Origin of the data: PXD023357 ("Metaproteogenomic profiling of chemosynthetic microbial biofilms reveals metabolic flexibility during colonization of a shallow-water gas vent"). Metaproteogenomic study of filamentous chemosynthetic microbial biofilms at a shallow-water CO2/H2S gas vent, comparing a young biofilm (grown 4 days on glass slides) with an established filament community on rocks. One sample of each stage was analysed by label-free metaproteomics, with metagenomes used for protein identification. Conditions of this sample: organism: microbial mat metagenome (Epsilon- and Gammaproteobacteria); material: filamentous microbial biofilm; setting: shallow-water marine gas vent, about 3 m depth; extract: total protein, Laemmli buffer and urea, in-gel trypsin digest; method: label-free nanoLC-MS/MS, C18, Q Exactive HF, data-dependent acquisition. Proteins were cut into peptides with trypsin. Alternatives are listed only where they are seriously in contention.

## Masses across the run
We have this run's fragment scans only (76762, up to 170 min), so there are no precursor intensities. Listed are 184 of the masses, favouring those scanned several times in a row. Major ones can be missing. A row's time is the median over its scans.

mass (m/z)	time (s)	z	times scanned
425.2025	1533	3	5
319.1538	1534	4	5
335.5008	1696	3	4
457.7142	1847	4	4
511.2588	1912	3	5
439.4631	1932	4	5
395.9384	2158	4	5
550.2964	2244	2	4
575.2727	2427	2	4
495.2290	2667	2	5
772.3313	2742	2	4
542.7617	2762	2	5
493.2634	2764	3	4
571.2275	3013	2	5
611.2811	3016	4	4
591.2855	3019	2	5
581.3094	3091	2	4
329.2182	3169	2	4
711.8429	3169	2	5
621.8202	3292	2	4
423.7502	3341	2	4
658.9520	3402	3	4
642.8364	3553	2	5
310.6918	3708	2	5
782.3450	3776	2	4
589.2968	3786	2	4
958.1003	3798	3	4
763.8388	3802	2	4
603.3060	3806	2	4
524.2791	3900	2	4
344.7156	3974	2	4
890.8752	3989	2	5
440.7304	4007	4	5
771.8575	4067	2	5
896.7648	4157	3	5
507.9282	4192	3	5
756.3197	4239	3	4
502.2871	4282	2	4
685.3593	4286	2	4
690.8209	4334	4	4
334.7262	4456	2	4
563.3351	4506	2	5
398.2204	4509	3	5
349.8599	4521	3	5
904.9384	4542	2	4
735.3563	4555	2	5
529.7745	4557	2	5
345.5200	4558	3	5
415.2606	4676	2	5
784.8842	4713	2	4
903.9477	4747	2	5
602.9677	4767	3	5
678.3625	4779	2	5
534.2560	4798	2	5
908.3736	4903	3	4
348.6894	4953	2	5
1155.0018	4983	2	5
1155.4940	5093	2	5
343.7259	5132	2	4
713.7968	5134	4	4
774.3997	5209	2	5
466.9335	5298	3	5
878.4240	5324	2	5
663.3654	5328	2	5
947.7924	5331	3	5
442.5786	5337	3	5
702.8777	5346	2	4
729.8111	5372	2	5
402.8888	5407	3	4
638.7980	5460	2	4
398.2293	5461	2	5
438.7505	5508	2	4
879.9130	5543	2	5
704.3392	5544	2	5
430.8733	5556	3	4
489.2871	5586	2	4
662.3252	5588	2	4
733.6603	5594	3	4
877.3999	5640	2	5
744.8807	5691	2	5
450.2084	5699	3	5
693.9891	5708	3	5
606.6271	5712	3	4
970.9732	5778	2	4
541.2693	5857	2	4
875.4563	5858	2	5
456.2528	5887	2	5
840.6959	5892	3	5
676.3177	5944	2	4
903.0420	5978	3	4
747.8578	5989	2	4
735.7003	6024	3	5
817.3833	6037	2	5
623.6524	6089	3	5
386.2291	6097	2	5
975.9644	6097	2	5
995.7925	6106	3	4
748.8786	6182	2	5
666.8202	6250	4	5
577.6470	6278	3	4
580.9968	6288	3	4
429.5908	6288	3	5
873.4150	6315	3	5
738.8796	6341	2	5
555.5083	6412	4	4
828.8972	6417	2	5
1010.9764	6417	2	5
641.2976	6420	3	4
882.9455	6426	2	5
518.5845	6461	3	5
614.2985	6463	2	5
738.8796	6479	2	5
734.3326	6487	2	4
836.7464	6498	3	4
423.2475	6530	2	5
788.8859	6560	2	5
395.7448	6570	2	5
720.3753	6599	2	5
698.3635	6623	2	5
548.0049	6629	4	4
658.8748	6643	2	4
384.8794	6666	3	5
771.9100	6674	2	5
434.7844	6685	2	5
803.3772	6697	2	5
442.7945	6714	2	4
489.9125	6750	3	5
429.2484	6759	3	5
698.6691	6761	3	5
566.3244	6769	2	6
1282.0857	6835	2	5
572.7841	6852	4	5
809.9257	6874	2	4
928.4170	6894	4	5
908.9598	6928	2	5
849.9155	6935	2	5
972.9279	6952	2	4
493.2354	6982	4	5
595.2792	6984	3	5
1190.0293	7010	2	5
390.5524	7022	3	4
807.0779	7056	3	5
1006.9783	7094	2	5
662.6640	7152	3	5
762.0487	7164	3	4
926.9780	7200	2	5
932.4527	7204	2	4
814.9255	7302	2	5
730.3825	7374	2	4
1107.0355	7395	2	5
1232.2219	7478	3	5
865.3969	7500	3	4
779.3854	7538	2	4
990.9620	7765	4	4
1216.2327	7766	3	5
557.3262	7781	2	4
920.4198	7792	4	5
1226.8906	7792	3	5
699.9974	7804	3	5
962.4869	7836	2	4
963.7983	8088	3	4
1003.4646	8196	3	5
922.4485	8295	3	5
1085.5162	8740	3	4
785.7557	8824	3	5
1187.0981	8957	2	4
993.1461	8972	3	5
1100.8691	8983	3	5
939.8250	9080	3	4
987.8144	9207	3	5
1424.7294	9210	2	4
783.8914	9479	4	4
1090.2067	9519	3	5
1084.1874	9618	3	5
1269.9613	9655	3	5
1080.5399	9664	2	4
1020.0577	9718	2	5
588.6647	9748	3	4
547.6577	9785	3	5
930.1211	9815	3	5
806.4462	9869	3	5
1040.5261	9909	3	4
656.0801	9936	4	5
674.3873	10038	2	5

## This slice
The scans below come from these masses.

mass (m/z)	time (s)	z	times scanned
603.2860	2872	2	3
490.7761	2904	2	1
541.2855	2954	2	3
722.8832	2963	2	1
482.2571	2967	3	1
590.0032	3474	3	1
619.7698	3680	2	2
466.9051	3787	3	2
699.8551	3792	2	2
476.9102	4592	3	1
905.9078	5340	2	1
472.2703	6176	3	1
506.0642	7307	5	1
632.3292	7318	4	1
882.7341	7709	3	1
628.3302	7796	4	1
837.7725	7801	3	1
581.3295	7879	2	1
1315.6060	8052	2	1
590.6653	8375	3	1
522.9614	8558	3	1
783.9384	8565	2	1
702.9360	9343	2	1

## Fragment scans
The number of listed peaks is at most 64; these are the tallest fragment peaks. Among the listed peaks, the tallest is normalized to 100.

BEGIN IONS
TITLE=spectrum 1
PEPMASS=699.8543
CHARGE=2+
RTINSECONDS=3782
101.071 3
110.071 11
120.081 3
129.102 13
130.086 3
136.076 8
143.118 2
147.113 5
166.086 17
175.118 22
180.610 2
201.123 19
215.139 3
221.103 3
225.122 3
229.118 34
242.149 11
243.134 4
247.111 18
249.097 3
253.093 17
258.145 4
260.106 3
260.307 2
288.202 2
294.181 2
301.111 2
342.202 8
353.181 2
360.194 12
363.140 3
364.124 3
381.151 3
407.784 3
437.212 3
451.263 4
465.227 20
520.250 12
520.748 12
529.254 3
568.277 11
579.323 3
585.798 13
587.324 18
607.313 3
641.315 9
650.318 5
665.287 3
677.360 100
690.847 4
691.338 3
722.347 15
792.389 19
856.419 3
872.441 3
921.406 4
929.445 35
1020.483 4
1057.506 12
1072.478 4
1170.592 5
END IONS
Potential peptides:
1. VELQHDPEYIR - very high
Fragment matches:
m/z 677.360: y5
m/z 929.445: y7
m/z 229.118: b2
m/z 175.118: y1
m/z 465.227: y7(2+)
m/z 201.123: a2
m/z 792.389: y6
m/z 253.093: internal-HD
m/z 722.347: b6
m/z 585.798: y9(2+)
m/z 520.748: y8-NH3(2+)
m/z 1057.506: y8
m/z 520.250: y8-H2O(2+)
m/z 110.071: imm. H
m/z 242.149: internal-LQ
m/z 641.315: y10-H2O(2+)
m/z 136.076: imm. Y
m/z 342.202: b3
m/z 650.318: y10(2+)
m/z 1170.592: y9
m/z 690.847: parent-H2O(2+)
m/z 243.134: internal-EL
m/z 451.263: y3
m/z 529.254: y8(2+)
m/z 607.313: b5
m/z 381.151: internal-QHD
m/z 579.323: a5
m/z 101.071: imm. Q
m/z 215.139: internal-EL-CO
m/z 691.338: parent-NH3(2+)
m/z 225.122: internal-EL-H2O
m/z 288.202: y2

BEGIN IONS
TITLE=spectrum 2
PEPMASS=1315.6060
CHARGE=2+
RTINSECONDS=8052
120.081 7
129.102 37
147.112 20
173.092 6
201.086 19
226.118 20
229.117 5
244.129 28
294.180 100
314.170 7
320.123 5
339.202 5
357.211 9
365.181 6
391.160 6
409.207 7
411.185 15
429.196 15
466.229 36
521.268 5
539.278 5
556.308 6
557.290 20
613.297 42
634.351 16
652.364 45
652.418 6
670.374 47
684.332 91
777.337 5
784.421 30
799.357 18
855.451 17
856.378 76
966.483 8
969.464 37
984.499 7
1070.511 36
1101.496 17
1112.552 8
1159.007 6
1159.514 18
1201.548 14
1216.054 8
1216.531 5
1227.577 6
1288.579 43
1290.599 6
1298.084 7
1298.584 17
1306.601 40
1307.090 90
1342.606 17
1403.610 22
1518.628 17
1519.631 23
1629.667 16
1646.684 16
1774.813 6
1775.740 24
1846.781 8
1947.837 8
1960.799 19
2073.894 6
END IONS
Potential peptides:
1. EALDKLNAEQDDSMTLGDAFGDFK - very high
Fragment matches:
m/z 294.180: y2
m/z 684.332: y6
m/z 1307.090: parent-NH3(2+)
m/z 856.378: y8
m/z 670.374: b6
m/z 652.364: b6-H2O
m/z 1288.579: y12
m/z 613.297: y5
m/z 1306.601: parent-H2O(2+)
m/z 969.464: y9
m/z 129.102: y1-H2O
m/z 466.229: y4
m/z 1070.511: y10
m/z 784.421: b7
m/z 244.129: internal-DK
m/z 1775.740: y16
m/z 1519.631: y14 13C
m/z 1403.610: y13
m/z 147.112: y1
m/z 557.290: b5
m/z 1960.799: y18
m/z 201.086: b2
m/z 799.357: y7
m/z 1342.606: b12
m/z 1518.628: y14
m/z 1101.496: y20(2+)
m/z 855.451: b8
m/z 1646.684: y15
m/z 1629.667: y15-NH3
m/z 429.196: b4
m/z 411.185: b4-H2O
m/z 1201.548: y11
m/z 357.211: internal-LDK
m/z 966.483: b9-H2O
m/z 1846.781: y17
m/z 1112.552: b10
m/z 409.207: y3
m/z 984.499: b9
m/z 314.170: b3
m/z 120.081: imm. F
m/z 1774.813: b16
m/z 1227.577: b11
m/z 2073.894: y19
m/z 391.160: internal-GDAF
m/z 1159.007: y21(2+)
m/z 173.092: a2
m/z 320.123: internal-FGD
m/z 539.278: b5-H2O
m/z 229.117: internal-LD

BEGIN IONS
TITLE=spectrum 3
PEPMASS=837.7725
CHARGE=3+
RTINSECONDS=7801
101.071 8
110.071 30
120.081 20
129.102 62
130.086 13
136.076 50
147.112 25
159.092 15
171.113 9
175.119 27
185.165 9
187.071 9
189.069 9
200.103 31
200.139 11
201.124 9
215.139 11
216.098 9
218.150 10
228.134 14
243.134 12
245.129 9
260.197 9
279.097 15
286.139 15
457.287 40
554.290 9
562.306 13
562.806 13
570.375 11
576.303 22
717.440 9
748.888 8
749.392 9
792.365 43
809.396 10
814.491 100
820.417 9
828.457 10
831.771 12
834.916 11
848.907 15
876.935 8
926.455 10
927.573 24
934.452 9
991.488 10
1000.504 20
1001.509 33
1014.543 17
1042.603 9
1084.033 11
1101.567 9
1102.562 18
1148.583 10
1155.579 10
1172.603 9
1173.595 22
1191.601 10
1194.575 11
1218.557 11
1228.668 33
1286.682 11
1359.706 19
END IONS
Potential peptides:
1. KSGINSLQWHMGEDIPFIPGKR with an M+1 precursor - very high
Fragment matches:
m/z 814.491: y7
m/z 792.365: b14(2+)
m/z 457.287: y4
m/z 1228.668: y11
m/z 110.071: imm. H
m/z 175.119: y1
m/z 927.573: y8
m/z 576.303: b10(2+)
m/z 120.081: imm. F
m/z 1359.706: y12
m/z 1014.543: b9
m/z 848.907: b15(2+)
m/z 159.092: imm. W
m/z 228.134: internal-IN
m/z 200.139: internal-IN-CO
m/z 570.375: y5
m/z 1191.601: y21(2+)
m/z 828.457: b8
m/z 1042.603: y9
m/z 189.069: internal-MG
m/z 749.392: y13(2+) 13C
m/z 245.129: internal-PF
m/z 201.124: internal-SL
m/z 717.440: y6
m/z 171.113: internal-GI
m/z 187.071: internal-GE
m/z 748.888: y13(2+)
m/z 101.071: imm. Q

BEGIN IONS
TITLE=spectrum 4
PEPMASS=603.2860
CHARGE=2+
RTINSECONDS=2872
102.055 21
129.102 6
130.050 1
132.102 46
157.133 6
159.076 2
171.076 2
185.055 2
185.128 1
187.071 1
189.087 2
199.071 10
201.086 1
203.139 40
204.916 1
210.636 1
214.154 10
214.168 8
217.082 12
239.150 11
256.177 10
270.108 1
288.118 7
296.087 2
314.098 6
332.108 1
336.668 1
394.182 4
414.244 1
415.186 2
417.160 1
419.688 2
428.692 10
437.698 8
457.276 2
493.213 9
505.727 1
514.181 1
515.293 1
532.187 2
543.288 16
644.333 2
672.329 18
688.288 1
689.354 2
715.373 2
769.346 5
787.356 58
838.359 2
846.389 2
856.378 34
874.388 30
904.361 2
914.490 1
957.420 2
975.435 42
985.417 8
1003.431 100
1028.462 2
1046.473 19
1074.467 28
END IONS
Potential peptides:
1. VRTGEEDSEAL - very high
Fragment matches:
m/z 1003.431: b9
m/z 787.356: b7
m/z 132.102: y1
m/z 975.435: a9
m/z 203.139: y2
m/z 856.378: b8-H2O
m/z 874.388: b8
m/z 1074.467: b10
m/z 102.055: imm. E
m/z 1046.473: a10
m/z 672.329: b6
m/z 543.288: b5
m/z 217.082: internal-SE
m/z 239.150: b2-NH3
m/z 428.692: b8-H2O(2+)
m/z 256.177: b2
m/z 199.071: internal-SE-H2O
m/z 493.213: b9-H2O(2+)
m/z 985.417: b9-H2O
m/z 437.698: b8(2+)
m/z 288.118: internal-TGE
m/z 314.098: internal-EDS-H2O
m/z 769.346: b7-H2O
m/z 394.182: b7(2+)
m/z 189.087: internal-SE-CO
m/z 846.389: a8
m/z 644.333: a6
m/z 159.076: internal-TG
m/z 201.086: internal-EA
m/z 417.160: internal-TGEE
m/z 515.293: a5
m/z 185.128: y2-H2O
m/z 414.244: b4
m/z 187.071: internal-GE
m/z 332.108: internal-EDS
m/z 336.668: b6(2+)
m/z 270.108: internal-TGE-H2O

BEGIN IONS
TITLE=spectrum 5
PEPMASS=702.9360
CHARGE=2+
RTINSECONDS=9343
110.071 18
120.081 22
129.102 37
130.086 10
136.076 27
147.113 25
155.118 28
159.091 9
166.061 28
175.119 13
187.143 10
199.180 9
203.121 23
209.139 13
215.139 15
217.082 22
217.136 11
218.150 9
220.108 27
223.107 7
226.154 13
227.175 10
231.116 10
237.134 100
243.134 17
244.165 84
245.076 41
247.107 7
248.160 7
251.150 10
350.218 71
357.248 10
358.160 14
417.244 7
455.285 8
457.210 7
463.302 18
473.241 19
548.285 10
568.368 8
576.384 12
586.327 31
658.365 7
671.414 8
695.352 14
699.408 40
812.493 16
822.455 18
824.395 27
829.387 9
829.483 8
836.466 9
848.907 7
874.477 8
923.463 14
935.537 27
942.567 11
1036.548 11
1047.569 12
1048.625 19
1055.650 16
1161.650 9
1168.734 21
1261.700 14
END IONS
Potential peptides:
1. VHLIIMDLLIPK - very high
Fragment matches:
m/z 237.134: b2
m/z 244.165: y2
m/z 350.218: b3
m/z 129.102: y1-H2O
m/z 935.537: b8
m/z 147.113: y1
m/z 1168.734: y10
m/z 473.241: internal-IIMD
m/z 1048.625: b9
m/z 822.455: b7
m/z 463.302: b4
m/z 110.071: imm. H
m/z 1055.650: y9
m/z 226.154: y2-H2O
m/z 209.139: a2
m/z 576.384: b5
m/z 942.567: y8
m/z 227.175: internal-LI
m/z 357.248: y3
m/z 130.086: y1-NH3
m/z 251.150: internal-HL
m/z 199.180: internal-LI-CO
m/z 829.483: y7
m/z 455.285: internal-DLLI

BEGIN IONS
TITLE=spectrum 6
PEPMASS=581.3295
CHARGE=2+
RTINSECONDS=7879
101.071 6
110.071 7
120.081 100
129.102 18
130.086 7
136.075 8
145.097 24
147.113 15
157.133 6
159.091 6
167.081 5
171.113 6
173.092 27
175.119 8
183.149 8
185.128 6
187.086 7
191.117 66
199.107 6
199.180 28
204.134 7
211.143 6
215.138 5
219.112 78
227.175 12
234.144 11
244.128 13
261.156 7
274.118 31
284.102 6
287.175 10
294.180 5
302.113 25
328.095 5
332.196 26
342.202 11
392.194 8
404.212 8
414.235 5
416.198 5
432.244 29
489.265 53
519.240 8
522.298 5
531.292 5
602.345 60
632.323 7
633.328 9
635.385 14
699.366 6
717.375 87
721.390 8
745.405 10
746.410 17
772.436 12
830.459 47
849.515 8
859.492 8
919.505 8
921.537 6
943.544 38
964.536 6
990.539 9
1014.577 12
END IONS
Potential peptides:
1. FALIDLGPTSK - very high
Fragment matches:
m/z 120.081: imm. F
m/z 717.375: y7
m/z 219.112: b2
m/z 191.117: a2
m/z 602.345: y6
m/z 489.265: y5
m/z 830.459: y8
m/z 943.544: y9
m/z 432.244: y4
m/z 199.180: internal-LI-CO
m/z 332.196: b3
m/z 129.102: y1-H2O
m/z 147.113: y1
m/z 1014.577: y10
m/z 227.175: internal-LI
m/z 234.144: y2
m/z 342.202: internal-LID
m/z 130.086: y1-NH3
m/z 699.366: y7-H2O
m/z 157.133: internal-AL-CO
m/z 171.113: internal-LG
m/z 199.107: internal-PT
m/z 185.128: internal-AL
m/z 414.235: y4-H2O
Looks chimeric with: DWILIDAEGK/2 at m/z 580.30, with y2 204.134, b2 302.113, y4 404.212, y5 519.240, y6 632.323, y7 745.405

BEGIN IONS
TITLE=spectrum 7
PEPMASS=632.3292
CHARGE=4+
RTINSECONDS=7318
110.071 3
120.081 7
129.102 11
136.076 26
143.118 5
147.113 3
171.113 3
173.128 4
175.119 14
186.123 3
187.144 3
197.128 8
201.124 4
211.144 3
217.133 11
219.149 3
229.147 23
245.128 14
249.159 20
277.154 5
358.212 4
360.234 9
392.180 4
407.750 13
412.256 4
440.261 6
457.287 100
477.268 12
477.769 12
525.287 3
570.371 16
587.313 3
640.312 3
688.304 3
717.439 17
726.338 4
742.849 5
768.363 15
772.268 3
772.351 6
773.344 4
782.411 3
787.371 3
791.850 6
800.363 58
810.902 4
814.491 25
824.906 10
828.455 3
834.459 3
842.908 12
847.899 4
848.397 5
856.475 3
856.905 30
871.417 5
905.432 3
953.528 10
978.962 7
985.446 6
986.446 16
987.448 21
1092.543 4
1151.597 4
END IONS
Potential peptides:
1. KSGINSLQWHM(+15.99)GEDIPFIPGKR - very high
Fragment matches:
m/z 457.287: y4
m/z 800.363: b14(2+)
m/z 856.905: b15(2+)
m/z 814.491: y7
m/z 229.147: y4(2+)
m/z 717.439: y6
m/z 570.371: y5
m/z 245.128: internal-PF
m/z 175.119: y1
m/z 407.750: y7(2+)
m/z 217.133: internal-PF-CO
m/z 360.234: y3
m/z 120.081: imm. F
m/z 978.962: b17(2+)
m/z 791.850: b14-NH3(2+)
m/z 440.261: y4-NH3
m/z 143.118: internal-GI-CO
m/z 848.397: b15-NH3(2+)
m/z 742.849: b13(2+)
m/z 173.128: internal-SL-CO
m/z 358.212: internal-IPF
m/z 847.899: b15-H2O(2+)
m/z 201.124: internal-SL
m/z 1151.597: b10
m/z 211.144: internal-IP
m/z 828.455: b8
m/z 587.313: b6
m/z 905.432: b16(2+)
m/z 186.123: internal-GK
m/z 171.113: internal-GI
m/z 110.071: imm. H

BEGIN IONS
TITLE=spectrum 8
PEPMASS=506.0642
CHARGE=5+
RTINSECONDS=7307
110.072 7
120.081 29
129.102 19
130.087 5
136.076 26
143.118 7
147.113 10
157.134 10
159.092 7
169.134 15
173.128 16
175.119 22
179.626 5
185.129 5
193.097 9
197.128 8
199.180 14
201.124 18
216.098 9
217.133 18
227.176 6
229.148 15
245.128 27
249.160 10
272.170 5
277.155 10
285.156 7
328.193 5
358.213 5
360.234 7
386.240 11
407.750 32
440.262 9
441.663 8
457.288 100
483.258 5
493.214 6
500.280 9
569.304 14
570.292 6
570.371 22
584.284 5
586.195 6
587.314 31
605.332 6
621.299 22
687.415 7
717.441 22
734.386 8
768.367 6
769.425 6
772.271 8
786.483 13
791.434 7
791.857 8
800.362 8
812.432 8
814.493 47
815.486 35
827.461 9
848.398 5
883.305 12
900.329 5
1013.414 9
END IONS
The same neutral mass as scan 7, at another charge and at about the same time. Shared peaks include scan 7's y1, y3, y4, y4(2+), y5, y6, y7 and y7(2+).
Potential peptides:
1. KSGINSLQWHM(+15.99)GEDIPFIPGKR - high
Fragment matches:
m/z 457.288: y4
m/z 814.493: y7
m/z 407.750: y7(2+)
m/z 587.314: b6
m/z 120.081: imm. F
m/z 245.128: internal-PF
m/z 175.119: y1
m/z 717.441: y6
m/z 570.371: y5
m/z 217.133: internal-PF-CO
m/z 201.124: internal-SL
m/z 173.128: internal-SL-CO
m/z 229.148: y4(2+)
m/z 569.304: b6-H2O
m/z 386.240: b4
m/z 500.280: b5
m/z 440.262: y4-NH3
m/z 791.857: b14-NH3(2+)
m/z 800.362: b14(2+)
m/z 285.156: b6-H2O(2+)
m/z 159.092: imm. W
m/z 360.234: y3
m/z 110.072: imm. H
m/z 570.292: b6-NH3
m/z 848.398: b15-NH3(2+)
m/z 358.213: internal-IPF
m/z 483.258: b5-NH3
m/z 272.170: y7(3+)

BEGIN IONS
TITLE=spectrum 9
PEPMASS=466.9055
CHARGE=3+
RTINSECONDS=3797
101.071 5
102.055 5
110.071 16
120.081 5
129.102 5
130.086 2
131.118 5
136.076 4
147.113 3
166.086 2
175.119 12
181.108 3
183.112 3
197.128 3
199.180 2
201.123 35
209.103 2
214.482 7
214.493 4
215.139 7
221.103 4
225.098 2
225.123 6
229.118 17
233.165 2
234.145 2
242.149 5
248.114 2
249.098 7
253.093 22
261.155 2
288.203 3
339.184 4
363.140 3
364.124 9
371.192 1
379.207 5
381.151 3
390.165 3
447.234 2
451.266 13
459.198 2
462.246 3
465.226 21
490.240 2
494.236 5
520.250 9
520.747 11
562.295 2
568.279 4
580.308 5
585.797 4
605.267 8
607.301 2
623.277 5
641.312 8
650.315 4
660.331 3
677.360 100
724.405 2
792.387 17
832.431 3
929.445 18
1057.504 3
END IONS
Same neutral mass as scan 1, in a different charge state and at about the same time. Shared peaks include that scan's y3, y5, y6, y7, y7(2+), y8, y9(2+) and y10(2+).
Potential peptides:
1. VELQHDPEYIR - very high
Fragment matches:
m/z 677.360: y5
m/z 201.123: a2
m/z 253.093: internal-HD
m/z 465.226: y7(2+)
m/z 929.445: y7
m/z 792.387: y6
m/z 229.118: b2
m/z 110.071: imm. H
m/z 451.266: y3
m/z 175.119: y1
m/z 520.747: y8-NH3(2+)
m/z 520.250: y8-H2O(2+)
m/z 641.312: y10-H2O(2+)
m/z 102.055: imm. E
m/z 242.149: internal-LQ
m/z 580.308: y4
m/z 379.207: internal-LQH
m/z 494.236: internal-LQHD
m/z 101.071: imm. Q
m/z 136.076: imm. Y
m/z 585.797: y9(2+)
m/z 339.184: y5(2+)
m/z 650.315: y10(2+)
m/z 660.331: y5-NH3
m/z 1057.504: y8
m/z 381.151: internal-QHD
m/z 288.203: y2
m/z 390.165: internal-PEY
m/z 225.098: internal-HD-CO
m/z 562.295: y4-H2O
m/z 371.192: internal-ELQ

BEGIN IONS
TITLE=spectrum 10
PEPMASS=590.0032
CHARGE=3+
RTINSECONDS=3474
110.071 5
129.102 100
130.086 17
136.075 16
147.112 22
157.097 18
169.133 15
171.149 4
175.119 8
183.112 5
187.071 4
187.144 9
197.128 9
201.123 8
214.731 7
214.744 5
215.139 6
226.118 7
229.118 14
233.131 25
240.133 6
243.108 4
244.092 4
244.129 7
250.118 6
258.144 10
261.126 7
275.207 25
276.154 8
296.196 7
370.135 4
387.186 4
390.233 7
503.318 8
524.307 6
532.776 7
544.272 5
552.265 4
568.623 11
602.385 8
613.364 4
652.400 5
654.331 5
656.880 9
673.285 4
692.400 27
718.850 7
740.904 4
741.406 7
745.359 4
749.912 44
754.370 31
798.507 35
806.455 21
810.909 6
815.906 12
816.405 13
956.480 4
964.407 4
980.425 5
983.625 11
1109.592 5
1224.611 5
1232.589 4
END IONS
Potential peptides:
1. GVIDASNQGKPVVLDKK - very high
Fragment matches:
m/z 129.102: a2
m/z 749.912: y14(2+)
m/z 798.507: y7
m/z 692.400: y13(2+)
m/z 275.207: y2
m/z 147.112: y1
m/z 806.455: y15(2+)
m/z 157.097: b2
m/z 130.086: y1-NH3
m/z 169.133: internal-PV-CO
m/z 229.118: internal-ID
m/z 983.625: y9
m/z 656.880: y12(2+)
m/z 197.128: internal-PV
m/z 201.123: internal-ID-CO
m/z 602.385: y5
m/z 503.318: y4
m/z 244.129: internal-DK
m/z 296.196: internal-PVV
m/z 741.406: y14-NH3(2+)
m/z 390.233: y3
m/z 524.307: internal-PVVLD
m/z 652.400: internal-PVVLDK
m/z 187.071: internal-DA
m/z 613.364: y11(2+)
m/z 387.186: internal-IDAS
m/z 243.108: internal-NQ
m/z 740.904: y14-H2O(2+)

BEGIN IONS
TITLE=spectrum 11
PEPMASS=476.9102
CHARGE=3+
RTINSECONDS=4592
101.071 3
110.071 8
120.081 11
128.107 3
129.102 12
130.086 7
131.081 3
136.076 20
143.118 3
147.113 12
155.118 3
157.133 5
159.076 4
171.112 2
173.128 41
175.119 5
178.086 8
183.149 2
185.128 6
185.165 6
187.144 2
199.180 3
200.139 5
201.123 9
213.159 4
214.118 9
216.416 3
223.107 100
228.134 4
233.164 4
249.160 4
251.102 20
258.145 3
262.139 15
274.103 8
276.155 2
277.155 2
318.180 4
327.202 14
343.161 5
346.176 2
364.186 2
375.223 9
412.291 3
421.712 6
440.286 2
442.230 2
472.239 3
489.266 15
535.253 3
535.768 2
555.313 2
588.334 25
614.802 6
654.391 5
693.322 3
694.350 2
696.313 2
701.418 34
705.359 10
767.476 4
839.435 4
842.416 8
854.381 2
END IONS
Potential peptides:
1. TVSADIHGIC(+57.02)VEK - very high
Fragment matches:
m/z 173.128: a2
m/z 147.113: y1
m/z 129.102: y1-H2O
m/z 705.359: y6
m/z 375.223: y3
m/z 201.123: b2
m/z 274.103: internal-SAD
m/z 842.416: y7
m/z 110.071: imm. H
m/z 130.086: y1-NH3
m/z 421.712: y7(2+)
m/z 614.802: y11(2+)
m/z 258.145: y2-H2O
m/z 535.253: y4
m/z 535.768: y9(2+)
m/z 276.155: y2

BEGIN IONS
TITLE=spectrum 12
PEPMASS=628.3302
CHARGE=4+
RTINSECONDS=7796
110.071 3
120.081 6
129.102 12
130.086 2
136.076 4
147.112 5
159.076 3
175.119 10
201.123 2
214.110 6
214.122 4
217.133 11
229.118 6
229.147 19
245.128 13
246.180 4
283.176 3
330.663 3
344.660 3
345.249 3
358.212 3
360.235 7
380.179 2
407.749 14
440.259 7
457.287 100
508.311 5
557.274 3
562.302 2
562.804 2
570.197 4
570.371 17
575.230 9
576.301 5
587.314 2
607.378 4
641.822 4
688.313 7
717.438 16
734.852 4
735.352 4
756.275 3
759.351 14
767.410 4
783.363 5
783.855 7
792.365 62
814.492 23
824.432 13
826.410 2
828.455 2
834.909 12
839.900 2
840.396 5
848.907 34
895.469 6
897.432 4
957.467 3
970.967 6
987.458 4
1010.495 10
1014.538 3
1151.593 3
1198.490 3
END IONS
Compared with scan 8, this peptide measures about 15.99 Da lighter. Shared peaks include scan 8's y1, y3, y4, y4(2+), y5, y6, y7 and y7(2+). Moved by the same mass, divided by the ion's charge: that scan's b14(2+) to 792.365.
Potential peptides:
1. KSGINSLQWHMGEDIPFIPGKR - very high
Fragment matches:
m/z 457.287: y4
m/z 792.365: b14(2+)
m/z 848.907: b15(2+)
m/z 814.492: y7
m/z 229.147: y4(2+)
m/z 570.371: y5
m/z 717.438: y6
m/z 407.749: y7(2+)
m/z 245.128: internal-PF
m/z 217.133: internal-PF-CO
m/z 175.119: y1
m/z 440.259: y4-NH3
m/z 783.855: b14-NH3(2+)
m/z 360.235: y3
m/z 970.967: b17(2+)
m/z 229.118: internal-DI
m/z 120.081: imm. F
m/z 783.363: b14-H2O(2+)
m/z 576.301: b10(2+)
m/z 840.396: b15-NH3(2+)
m/z 897.432: b16(2+)
m/z 735.352: b13(2+) 13C
m/z 641.822: b11(2+)
m/z 734.852: b13(2+)
m/z 358.212: internal-IPF
m/z 1151.593: b10
m/z 1014.538: b9
m/z 283.176: internal-PGK
m/z 110.071: imm. H
m/z 587.314: b6
m/z 828.455: b8
m/z 839.900: b15-H2O(2+)
m/z 201.123: internal-SL

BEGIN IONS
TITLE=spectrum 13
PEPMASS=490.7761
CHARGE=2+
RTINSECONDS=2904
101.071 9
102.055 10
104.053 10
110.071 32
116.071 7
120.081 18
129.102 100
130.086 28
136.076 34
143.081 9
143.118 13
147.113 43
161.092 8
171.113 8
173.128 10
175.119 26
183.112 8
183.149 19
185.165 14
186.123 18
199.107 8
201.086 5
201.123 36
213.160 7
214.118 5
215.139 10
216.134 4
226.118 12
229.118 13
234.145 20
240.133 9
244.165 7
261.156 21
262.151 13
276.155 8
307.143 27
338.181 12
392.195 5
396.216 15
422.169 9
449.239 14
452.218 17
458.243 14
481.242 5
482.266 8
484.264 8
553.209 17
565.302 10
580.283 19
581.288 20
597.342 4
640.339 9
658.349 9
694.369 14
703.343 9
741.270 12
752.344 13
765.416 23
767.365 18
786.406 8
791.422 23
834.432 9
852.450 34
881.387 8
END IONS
Potential peptides:
1. KSSIISMSK - high
Fragment matches:
m/z 129.102: y1-H2O
m/z 147.113: y1
m/z 852.450: y8
m/z 130.086: y1-NH3
m/z 765.416: y7
m/z 234.145: y2
m/z 452.218: y4
m/z 104.053: imm. M
m/z 565.302: y5
m/z 834.432: b8
m/z 199.107: b2-NH3
m/z 482.266: parent-NH3(2+)
m/z 216.134: b2

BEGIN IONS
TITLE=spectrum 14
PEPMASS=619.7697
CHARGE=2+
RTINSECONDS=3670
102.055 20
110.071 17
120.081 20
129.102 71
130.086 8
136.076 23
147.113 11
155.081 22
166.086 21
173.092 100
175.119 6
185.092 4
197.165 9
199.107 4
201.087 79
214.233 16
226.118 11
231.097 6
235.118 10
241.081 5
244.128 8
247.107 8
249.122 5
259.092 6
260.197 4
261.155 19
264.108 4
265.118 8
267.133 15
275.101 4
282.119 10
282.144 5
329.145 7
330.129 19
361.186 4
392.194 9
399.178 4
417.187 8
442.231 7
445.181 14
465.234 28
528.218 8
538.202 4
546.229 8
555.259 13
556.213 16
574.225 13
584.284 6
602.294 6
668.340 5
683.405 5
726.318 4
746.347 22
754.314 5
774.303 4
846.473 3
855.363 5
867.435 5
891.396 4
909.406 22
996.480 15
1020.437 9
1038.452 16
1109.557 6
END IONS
Potential peptides:
1. AEEYGSHPTTF - very high
Fragment matches:
m/z 173.092: a2
m/z 201.087: b2
m/z 465.234: y4
m/z 136.076: imm. Y
m/z 746.347: y7
m/z 909.406: y8
m/z 166.086: y1
m/z 120.081: imm. F
m/z 102.055: imm. E
m/z 330.129: b3
m/z 110.071: imm. H
m/z 1038.452: y9
m/z 267.133: y2
m/z 445.181: internal-YGSH
m/z 235.118: internal-HP
m/z 282.119: internal-GSH
m/z 1020.437: y9-H2O
m/z 584.284: y5-H2O
m/z 231.097: internal-EE-CO
m/z 602.294: y5
m/z 259.092: internal-EE
m/z 249.122: y2-H2O
m/z 241.081: internal-EE-H2O
m/z 264.108: internal-GSH-H2O
m/z 199.107: internal-PT
m/z 891.396: y8-H2O
m/z 774.303: b7

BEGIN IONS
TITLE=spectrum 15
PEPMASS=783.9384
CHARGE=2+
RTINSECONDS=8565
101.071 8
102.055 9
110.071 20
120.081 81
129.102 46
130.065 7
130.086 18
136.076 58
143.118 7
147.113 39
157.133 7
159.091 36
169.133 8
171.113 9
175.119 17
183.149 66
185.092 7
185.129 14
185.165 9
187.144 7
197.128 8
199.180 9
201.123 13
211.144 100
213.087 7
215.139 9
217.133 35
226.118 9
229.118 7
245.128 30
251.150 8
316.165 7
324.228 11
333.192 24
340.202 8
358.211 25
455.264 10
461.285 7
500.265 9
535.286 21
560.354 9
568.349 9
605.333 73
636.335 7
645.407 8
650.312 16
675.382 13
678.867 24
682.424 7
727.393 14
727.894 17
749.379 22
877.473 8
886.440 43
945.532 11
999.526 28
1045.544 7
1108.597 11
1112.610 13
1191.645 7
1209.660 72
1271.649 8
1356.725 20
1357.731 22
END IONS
Potential peptides:
1. LPFPLLHVDTTWK - very high
Fragment matches:
m/z 211.144: b2
m/z 120.081: imm. F
m/z 605.333: y10(2+)
m/z 1209.660: y10
m/z 183.149: a2
m/z 129.102: y1-H2O
m/z 886.440: y7
m/z 147.113: y1
m/z 159.091: imm. W
m/z 217.133: internal-PF-CO
m/z 245.128: internal-PF
m/z 999.526: y8
m/z 358.211: b3
m/z 678.867: y11(2+)
m/z 333.192: y2
m/z 749.379: y6
m/z 1357.731: y11 13C
m/z 535.286: y4
m/z 1356.725: y11
m/z 110.071: imm. H
m/z 130.086: y1-NH3
m/z 727.894: y12(2+) 13C
m/z 650.312: y5
m/z 727.393: y12(2+)
m/z 675.382: internal-PLLHVD
m/z 1112.610: y9
m/z 324.228: internal-PLL
m/z 455.264: b4
m/z 560.354: internal-PLLHV
m/z 500.265: y8(2+)
m/z 568.349: b5
m/z 340.202: b3-H2O
m/z 251.150: internal-LH
m/z 1191.645: y10-H2O
m/z 461.285: internal-PLLH
m/z 316.165: y2-NH3

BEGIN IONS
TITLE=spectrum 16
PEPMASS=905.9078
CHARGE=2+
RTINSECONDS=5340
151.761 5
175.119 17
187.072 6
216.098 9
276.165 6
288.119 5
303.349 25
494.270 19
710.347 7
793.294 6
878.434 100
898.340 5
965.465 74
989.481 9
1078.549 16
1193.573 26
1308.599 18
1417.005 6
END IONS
Potential peptides:
1. GETNTDDLSPASEAFTR - very high
Fragment matches:
m/z 878.434: y8
m/z 965.465: y9
m/z 1193.573: y11
m/z 494.270: y4
m/z 1308.599: y12
m/z 175.119: y1
m/z 1078.549: y10
m/z 216.098: internal-TN
m/z 710.347: y6
m/z 187.072: b2
m/z 276.165: y2
m/z 288.119: b3

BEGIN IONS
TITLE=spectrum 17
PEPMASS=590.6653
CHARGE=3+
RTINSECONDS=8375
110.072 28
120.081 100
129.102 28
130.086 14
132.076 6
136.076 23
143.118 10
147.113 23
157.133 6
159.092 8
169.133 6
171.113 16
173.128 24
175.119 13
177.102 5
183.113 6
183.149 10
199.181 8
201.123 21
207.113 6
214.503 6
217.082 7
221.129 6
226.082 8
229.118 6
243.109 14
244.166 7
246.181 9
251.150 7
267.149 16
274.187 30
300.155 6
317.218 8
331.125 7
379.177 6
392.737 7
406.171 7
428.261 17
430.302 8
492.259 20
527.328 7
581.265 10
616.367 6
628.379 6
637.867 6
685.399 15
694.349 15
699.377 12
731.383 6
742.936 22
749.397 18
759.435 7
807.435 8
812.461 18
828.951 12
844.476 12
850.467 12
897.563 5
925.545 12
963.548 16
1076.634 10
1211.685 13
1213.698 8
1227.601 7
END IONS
Potential peptides:
1. LSENLHLISFADIAVK - very high
Fragment matches:
m/z 120.081: imm. F
m/z 110.072: imm. H
m/z 129.102: y1-H2O
m/z 173.128: a2
m/z 147.113: y1
m/z 201.123: b2
m/z 171.113: internal-AV
m/z 963.548: y9
m/z 694.349: b6
m/z 130.086: y1-NH3
m/z 850.467: y8
m/z 828.951: y15(2+)
m/z 1076.634: y10
m/z 143.118: internal-AV-CO
m/z 246.181: y2
m/z 317.218: y3
m/z 430.302: y4
m/z 807.435: b7
m/z 1213.698: y11
m/z 331.125: internal-SEN
m/z 251.150: internal-LH
m/z 217.082: internal-SE
m/z 183.113: b2-H2O
m/z 616.367: y6
m/z 300.155: internal-ADI
m/z 229.118: internal-DI

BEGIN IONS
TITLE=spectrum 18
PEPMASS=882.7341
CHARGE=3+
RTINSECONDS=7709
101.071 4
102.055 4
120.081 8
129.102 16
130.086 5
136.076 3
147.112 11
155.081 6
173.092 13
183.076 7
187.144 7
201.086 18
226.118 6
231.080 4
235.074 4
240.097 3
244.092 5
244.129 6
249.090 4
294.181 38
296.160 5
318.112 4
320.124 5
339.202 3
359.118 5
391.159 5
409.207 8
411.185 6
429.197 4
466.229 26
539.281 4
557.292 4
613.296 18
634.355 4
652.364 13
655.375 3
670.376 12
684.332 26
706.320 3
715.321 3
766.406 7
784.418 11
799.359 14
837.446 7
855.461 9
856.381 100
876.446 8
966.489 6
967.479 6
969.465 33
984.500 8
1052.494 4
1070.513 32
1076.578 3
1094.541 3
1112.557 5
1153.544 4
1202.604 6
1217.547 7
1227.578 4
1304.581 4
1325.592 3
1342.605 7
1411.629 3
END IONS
Compared with scan 2, this peptide measures about 15.98 Da heavier. Shared peaks include scan 2's y3, y4, y5, y6, y7, y8, y9 and y10. Shifted by that mass: that scan's y11 to 1217.547, y12 to 1304.581.
Potential peptides:
1. EALDKLNAEQDDSM(+15.99)TLGDAFGDFK - very high
Fragment matches:
m/z 856.381: y8
m/z 294.181: y2
m/z 969.465: y9
m/z 1070.513: y10
m/z 684.332: y6
m/z 466.229: y4
m/z 613.296: y5
m/z 201.086: b2
m/z 129.102: y1-H2O
m/z 799.359: y7
m/z 652.364: b6-H2O
m/z 173.092: a2
m/z 670.376: b6
m/z 784.418: b7
m/z 147.112: y1
m/z 855.461: b8
m/z 984.500: b9
m/z 120.081: imm. F
m/z 409.207: y3
m/z 766.406: b7-H2O
m/z 1342.605: b12
m/z 183.076: b2-H2O
m/z 837.446: b8-H2O
m/z 1217.547: y11
m/z 411.185: b4-H2O
m/z 966.489: b9-H2O
m/z 244.129: internal-DK
m/z 967.479: b9-NH3
m/z 244.092: internal-QD
m/z 296.160: b3-H2O
m/z 359.118: internal-QDD
m/z 1112.557: b10
m/z 320.124: internal-FGD
m/z 391.159: internal-GDAF
m/z 130.086: y1-NH3
m/z 1052.494: y10-H2O
m/z 102.055: a1
m/z 235.074: internal-SM(+15.99)
m/z 101.071: imm. Q
m/z 539.281: b5-H2O
m/z 1227.578: b11
m/z 231.080: internal-M(+15.99)T-H2O
m/z 1153.544: y11-CH4SO
m/z 1304.581: y12
m/z 557.292: b5
m/z 249.090: internal-M(+15.99)T
m/z 429.197: b4
m/z 706.320: b13-H2O(2+)
m/z 1411.629: b13-H2O
m/z 1094.541: b10-H2O
m/z 715.321: b13(2+)
m/z 1325.592: b12-NH3

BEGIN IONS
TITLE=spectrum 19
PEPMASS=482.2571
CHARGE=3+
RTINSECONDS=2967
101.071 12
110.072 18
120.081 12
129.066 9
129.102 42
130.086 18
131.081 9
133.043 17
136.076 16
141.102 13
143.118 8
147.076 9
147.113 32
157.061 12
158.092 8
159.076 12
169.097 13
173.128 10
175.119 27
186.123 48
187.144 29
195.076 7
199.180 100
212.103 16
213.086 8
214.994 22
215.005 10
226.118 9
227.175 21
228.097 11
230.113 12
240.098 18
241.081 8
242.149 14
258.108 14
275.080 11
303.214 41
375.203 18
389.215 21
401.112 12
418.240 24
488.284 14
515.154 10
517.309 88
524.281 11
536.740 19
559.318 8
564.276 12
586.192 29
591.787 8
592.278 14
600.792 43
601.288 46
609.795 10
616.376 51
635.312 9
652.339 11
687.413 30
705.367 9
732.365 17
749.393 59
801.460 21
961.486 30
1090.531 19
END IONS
Potential peptides:
1. IIQEC(+57.02)NAVVDRK - very high
Fragment matches:
m/z 199.180: a2
m/z 517.309: y4
m/z 616.376: y5
m/z 601.288: y10-NH3(2+)
m/z 600.792: y10-H2O(2+)
m/z 129.102: y1-H2O
m/z 303.214: y2
m/z 147.113: y1
m/z 687.413: y6
m/z 961.486: y8
m/z 418.240: y3
m/z 227.175: b2
m/z 801.460: y7
m/z 1090.531: y9
m/z 130.086: y1-NH3
m/z 240.098: internal-QE-H2O
m/z 133.043: imm. C(cam)
m/z 258.108: internal-QE
m/z 242.149: internal-IQ
m/z 230.113: internal-QE-CO
m/z 101.071: imm. Q
m/z 275.080: internal-C(+57.02)N
m/z 609.795: y10(2+)

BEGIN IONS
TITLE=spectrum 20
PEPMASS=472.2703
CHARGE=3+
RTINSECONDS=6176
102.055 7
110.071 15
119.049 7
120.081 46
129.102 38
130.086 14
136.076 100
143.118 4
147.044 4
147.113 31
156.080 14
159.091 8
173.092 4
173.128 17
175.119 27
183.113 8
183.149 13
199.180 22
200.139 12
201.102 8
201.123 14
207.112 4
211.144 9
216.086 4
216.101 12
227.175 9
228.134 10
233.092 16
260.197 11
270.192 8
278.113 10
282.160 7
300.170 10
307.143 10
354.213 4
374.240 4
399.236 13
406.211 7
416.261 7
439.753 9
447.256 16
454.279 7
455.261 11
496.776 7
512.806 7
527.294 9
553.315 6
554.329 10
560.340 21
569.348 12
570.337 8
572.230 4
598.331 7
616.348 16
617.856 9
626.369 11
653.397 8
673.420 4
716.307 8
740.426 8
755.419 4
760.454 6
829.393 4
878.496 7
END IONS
Potential peptides:
1. YNLLRPHFNLK - high
Fragment matches:
m/z 136.076: imm. Y
m/z 120.081: imm. F
m/z 129.102: y1-H2O
m/z 147.113: y1
m/z 110.071: imm. H
m/z 130.086: y1-NH3
m/z 569.348: y9(2+)
m/z 260.197: y2
m/z 626.369: y10(2+)
m/z 278.113: b2
m/z 617.856: y10-NH3(2+)
m/z 512.806: y8(2+)
m/z 755.419: y6
m/z 374.240: y3

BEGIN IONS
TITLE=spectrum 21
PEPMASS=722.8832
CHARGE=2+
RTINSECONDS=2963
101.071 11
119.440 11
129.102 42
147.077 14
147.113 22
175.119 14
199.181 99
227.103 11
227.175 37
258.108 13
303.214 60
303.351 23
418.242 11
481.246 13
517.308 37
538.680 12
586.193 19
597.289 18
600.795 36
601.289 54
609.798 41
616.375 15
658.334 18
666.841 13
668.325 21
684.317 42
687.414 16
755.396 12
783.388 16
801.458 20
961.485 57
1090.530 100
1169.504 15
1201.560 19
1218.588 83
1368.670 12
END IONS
The same neutral mass as scan 19, at another charge and at about the same time. Shared peaks include that scan's y3, y4, y5, y6, y7, y8, y9 and y10(2+).
Potential peptides:
1. IIQEC(+57.02)NAVVDRK - very high
Fragment matches:
m/z 1090.530: y9
m/z 199.181: a2
m/z 1218.588: y10
m/z 303.214: y2
m/z 961.485: y8
m/z 601.289: y10-NH3(2+)
m/z 129.102: y1-H2O
m/z 609.798: y10(2+)
m/z 227.175: b2
m/z 517.308: y4
m/z 600.795: y10-H2O(2+)
m/z 147.113: y1
m/z 801.458: y7
m/z 1201.560: y10-NH3
m/z 687.414: y6
m/z 616.375: y5
m/z 258.108: internal-QE
m/z 481.246: y8(2+)
m/z 101.071: imm. Q
m/z 418.242: y3

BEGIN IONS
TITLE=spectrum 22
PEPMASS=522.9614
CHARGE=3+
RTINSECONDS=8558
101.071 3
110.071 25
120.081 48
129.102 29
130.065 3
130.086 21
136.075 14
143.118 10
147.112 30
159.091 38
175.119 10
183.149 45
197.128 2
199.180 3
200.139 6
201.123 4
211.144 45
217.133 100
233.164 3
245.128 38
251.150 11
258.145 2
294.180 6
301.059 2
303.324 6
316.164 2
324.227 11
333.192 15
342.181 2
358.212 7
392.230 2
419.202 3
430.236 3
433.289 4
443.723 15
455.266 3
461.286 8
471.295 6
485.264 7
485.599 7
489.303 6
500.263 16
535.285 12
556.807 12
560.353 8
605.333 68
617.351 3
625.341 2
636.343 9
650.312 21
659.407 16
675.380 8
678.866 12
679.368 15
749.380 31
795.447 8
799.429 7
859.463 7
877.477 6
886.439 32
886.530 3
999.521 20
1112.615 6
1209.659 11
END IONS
The same neutral mass as scan 15, at another charge and at about the same time. The peaks in common include that scan's y6, y7, y8, y8(2+), y9, y10, y10(2+) and y11(2+).
Potential peptides:
1. LPFPLLHVDTTWK - very high
Fragment matches:
m/z 217.133: internal-PF-CO
m/z 605.333: y10(2+)
m/z 120.081: imm. F
m/z 183.149: a2
m/z 211.144: b2
m/z 159.091: imm. W
m/z 245.128: internal-PF
m/z 886.439: y7
m/z 749.380: y6
m/z 147.112: y1
m/z 129.102: y1-H2O
m/z 110.071: imm. H
m/z 130.086: y1-NH3
m/z 650.312: y5
m/z 999.521: y8
m/z 500.263: y8(2+)
m/z 443.723: y7(2+)
m/z 333.192: y2
m/z 679.368: y11(2+) 13C
m/z 556.807: y9(2+)
m/z 535.285: y4
m/z 678.866: y11(2+)
m/z 1209.659: y10
m/z 324.227: internal-PLL
m/z 560.353: internal-PLLHV
m/z 461.286: internal-PLLH
m/z 675.380: internal-PLLHVD
m/z 485.599: y12(3+) 13C
m/z 485.264: y12(3+)
m/z 358.212: b3
m/z 471.295: internal-FPLL
m/z 1112.615: y9
m/z 455.266: b4
m/z 342.181: internal-PFP
m/z 316.164: y2-NH3
Looks chimeric with: IHFIGIGGIGLSALAK/3 at m/z 522.98, with b2 251.150, y5 489.303, y7 659.407, b8 795.447, y10 886.530

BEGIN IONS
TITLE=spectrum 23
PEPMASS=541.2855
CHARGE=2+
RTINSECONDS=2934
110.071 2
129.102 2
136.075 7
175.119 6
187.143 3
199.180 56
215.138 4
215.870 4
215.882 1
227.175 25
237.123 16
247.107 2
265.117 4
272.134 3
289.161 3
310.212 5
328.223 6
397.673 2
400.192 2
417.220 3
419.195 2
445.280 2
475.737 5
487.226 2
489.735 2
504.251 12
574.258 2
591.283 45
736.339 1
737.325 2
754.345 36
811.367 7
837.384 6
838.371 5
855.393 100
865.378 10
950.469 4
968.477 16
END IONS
Potential peptides:
1. ILTYSSQNR - very high
Fragment matches:
m/z 855.393: y7
m/z 199.180: a2
m/z 591.283: y5
m/z 754.345: y6
m/z 227.175: b2
m/z 968.477: y8
m/z 237.123: internal-TY-CO
m/z 504.251: y4
m/z 136.075: imm. Y
m/z 175.119: y1
m/z 328.223: b3
m/z 837.384: y7-H2O
m/z 310.212: b3-H2O
m/z 475.737: y8-H2O(2+)
m/z 838.371: y7-NH3
m/z 950.469: y8-H2O
m/z 265.117: internal-TY
m/z 215.138: internal-LT
m/z 187.143: internal-LT-CO
m/z 289.161: y2
m/z 272.134: y2-NH3
m/z 417.220: y3
m/z 737.325: y6-NH3
m/z 419.195: y7-H2O(2+)
m/z 574.258: y5-NH3
m/z 487.226: y4-NH3
m/z 247.107: internal-TY-H2O
m/z 400.192: y3-NH3
m/z 736.339: y6-H2O

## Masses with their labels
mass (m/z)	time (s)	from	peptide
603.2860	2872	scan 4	VRTGEEDSEAL
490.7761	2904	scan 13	KSSIISMSK
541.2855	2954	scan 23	ILTYSSQNR
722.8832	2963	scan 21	IIQEC(+57.02)NAVVDRK
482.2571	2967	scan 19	IIQEC(+57.02)NAVVDRK
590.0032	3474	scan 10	GVIDASNQGKPVVLDKK
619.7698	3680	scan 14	AEEYGSHPTTF
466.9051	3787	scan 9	VELQHDPEYIR
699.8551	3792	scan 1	VELQHDPEYIR
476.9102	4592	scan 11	TVSADIHGIC(+57.02)VEK
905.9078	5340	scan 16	GETNTDDLSPASEAFTR
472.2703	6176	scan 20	YNLLRPHFNLK
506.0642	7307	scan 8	KSGINSLQWHM(+15.99)GEDIPFIPGKR
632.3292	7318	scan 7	KSGINSLQWHM(+15.99)GEDIPFIPGKR
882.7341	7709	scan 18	EALDKLNAEQDDSM(+15.99)TLGDAFGDFK
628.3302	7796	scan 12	KSGINSLQWHMGEDIPFIPGKR
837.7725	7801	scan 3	KSGINSLQWHMGEDIPFIPGKR with an M+1 precursor
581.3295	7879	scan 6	FALIDLGPTSK
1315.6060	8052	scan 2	EALDKLNAEQDDSMTLGDAFGDFK
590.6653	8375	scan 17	LSENLHLISFADIAVK
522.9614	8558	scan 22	LPFPLLHVDTTWK
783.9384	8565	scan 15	LPFPLLHVDTTWK
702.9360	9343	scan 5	VHLIIMDLLIPK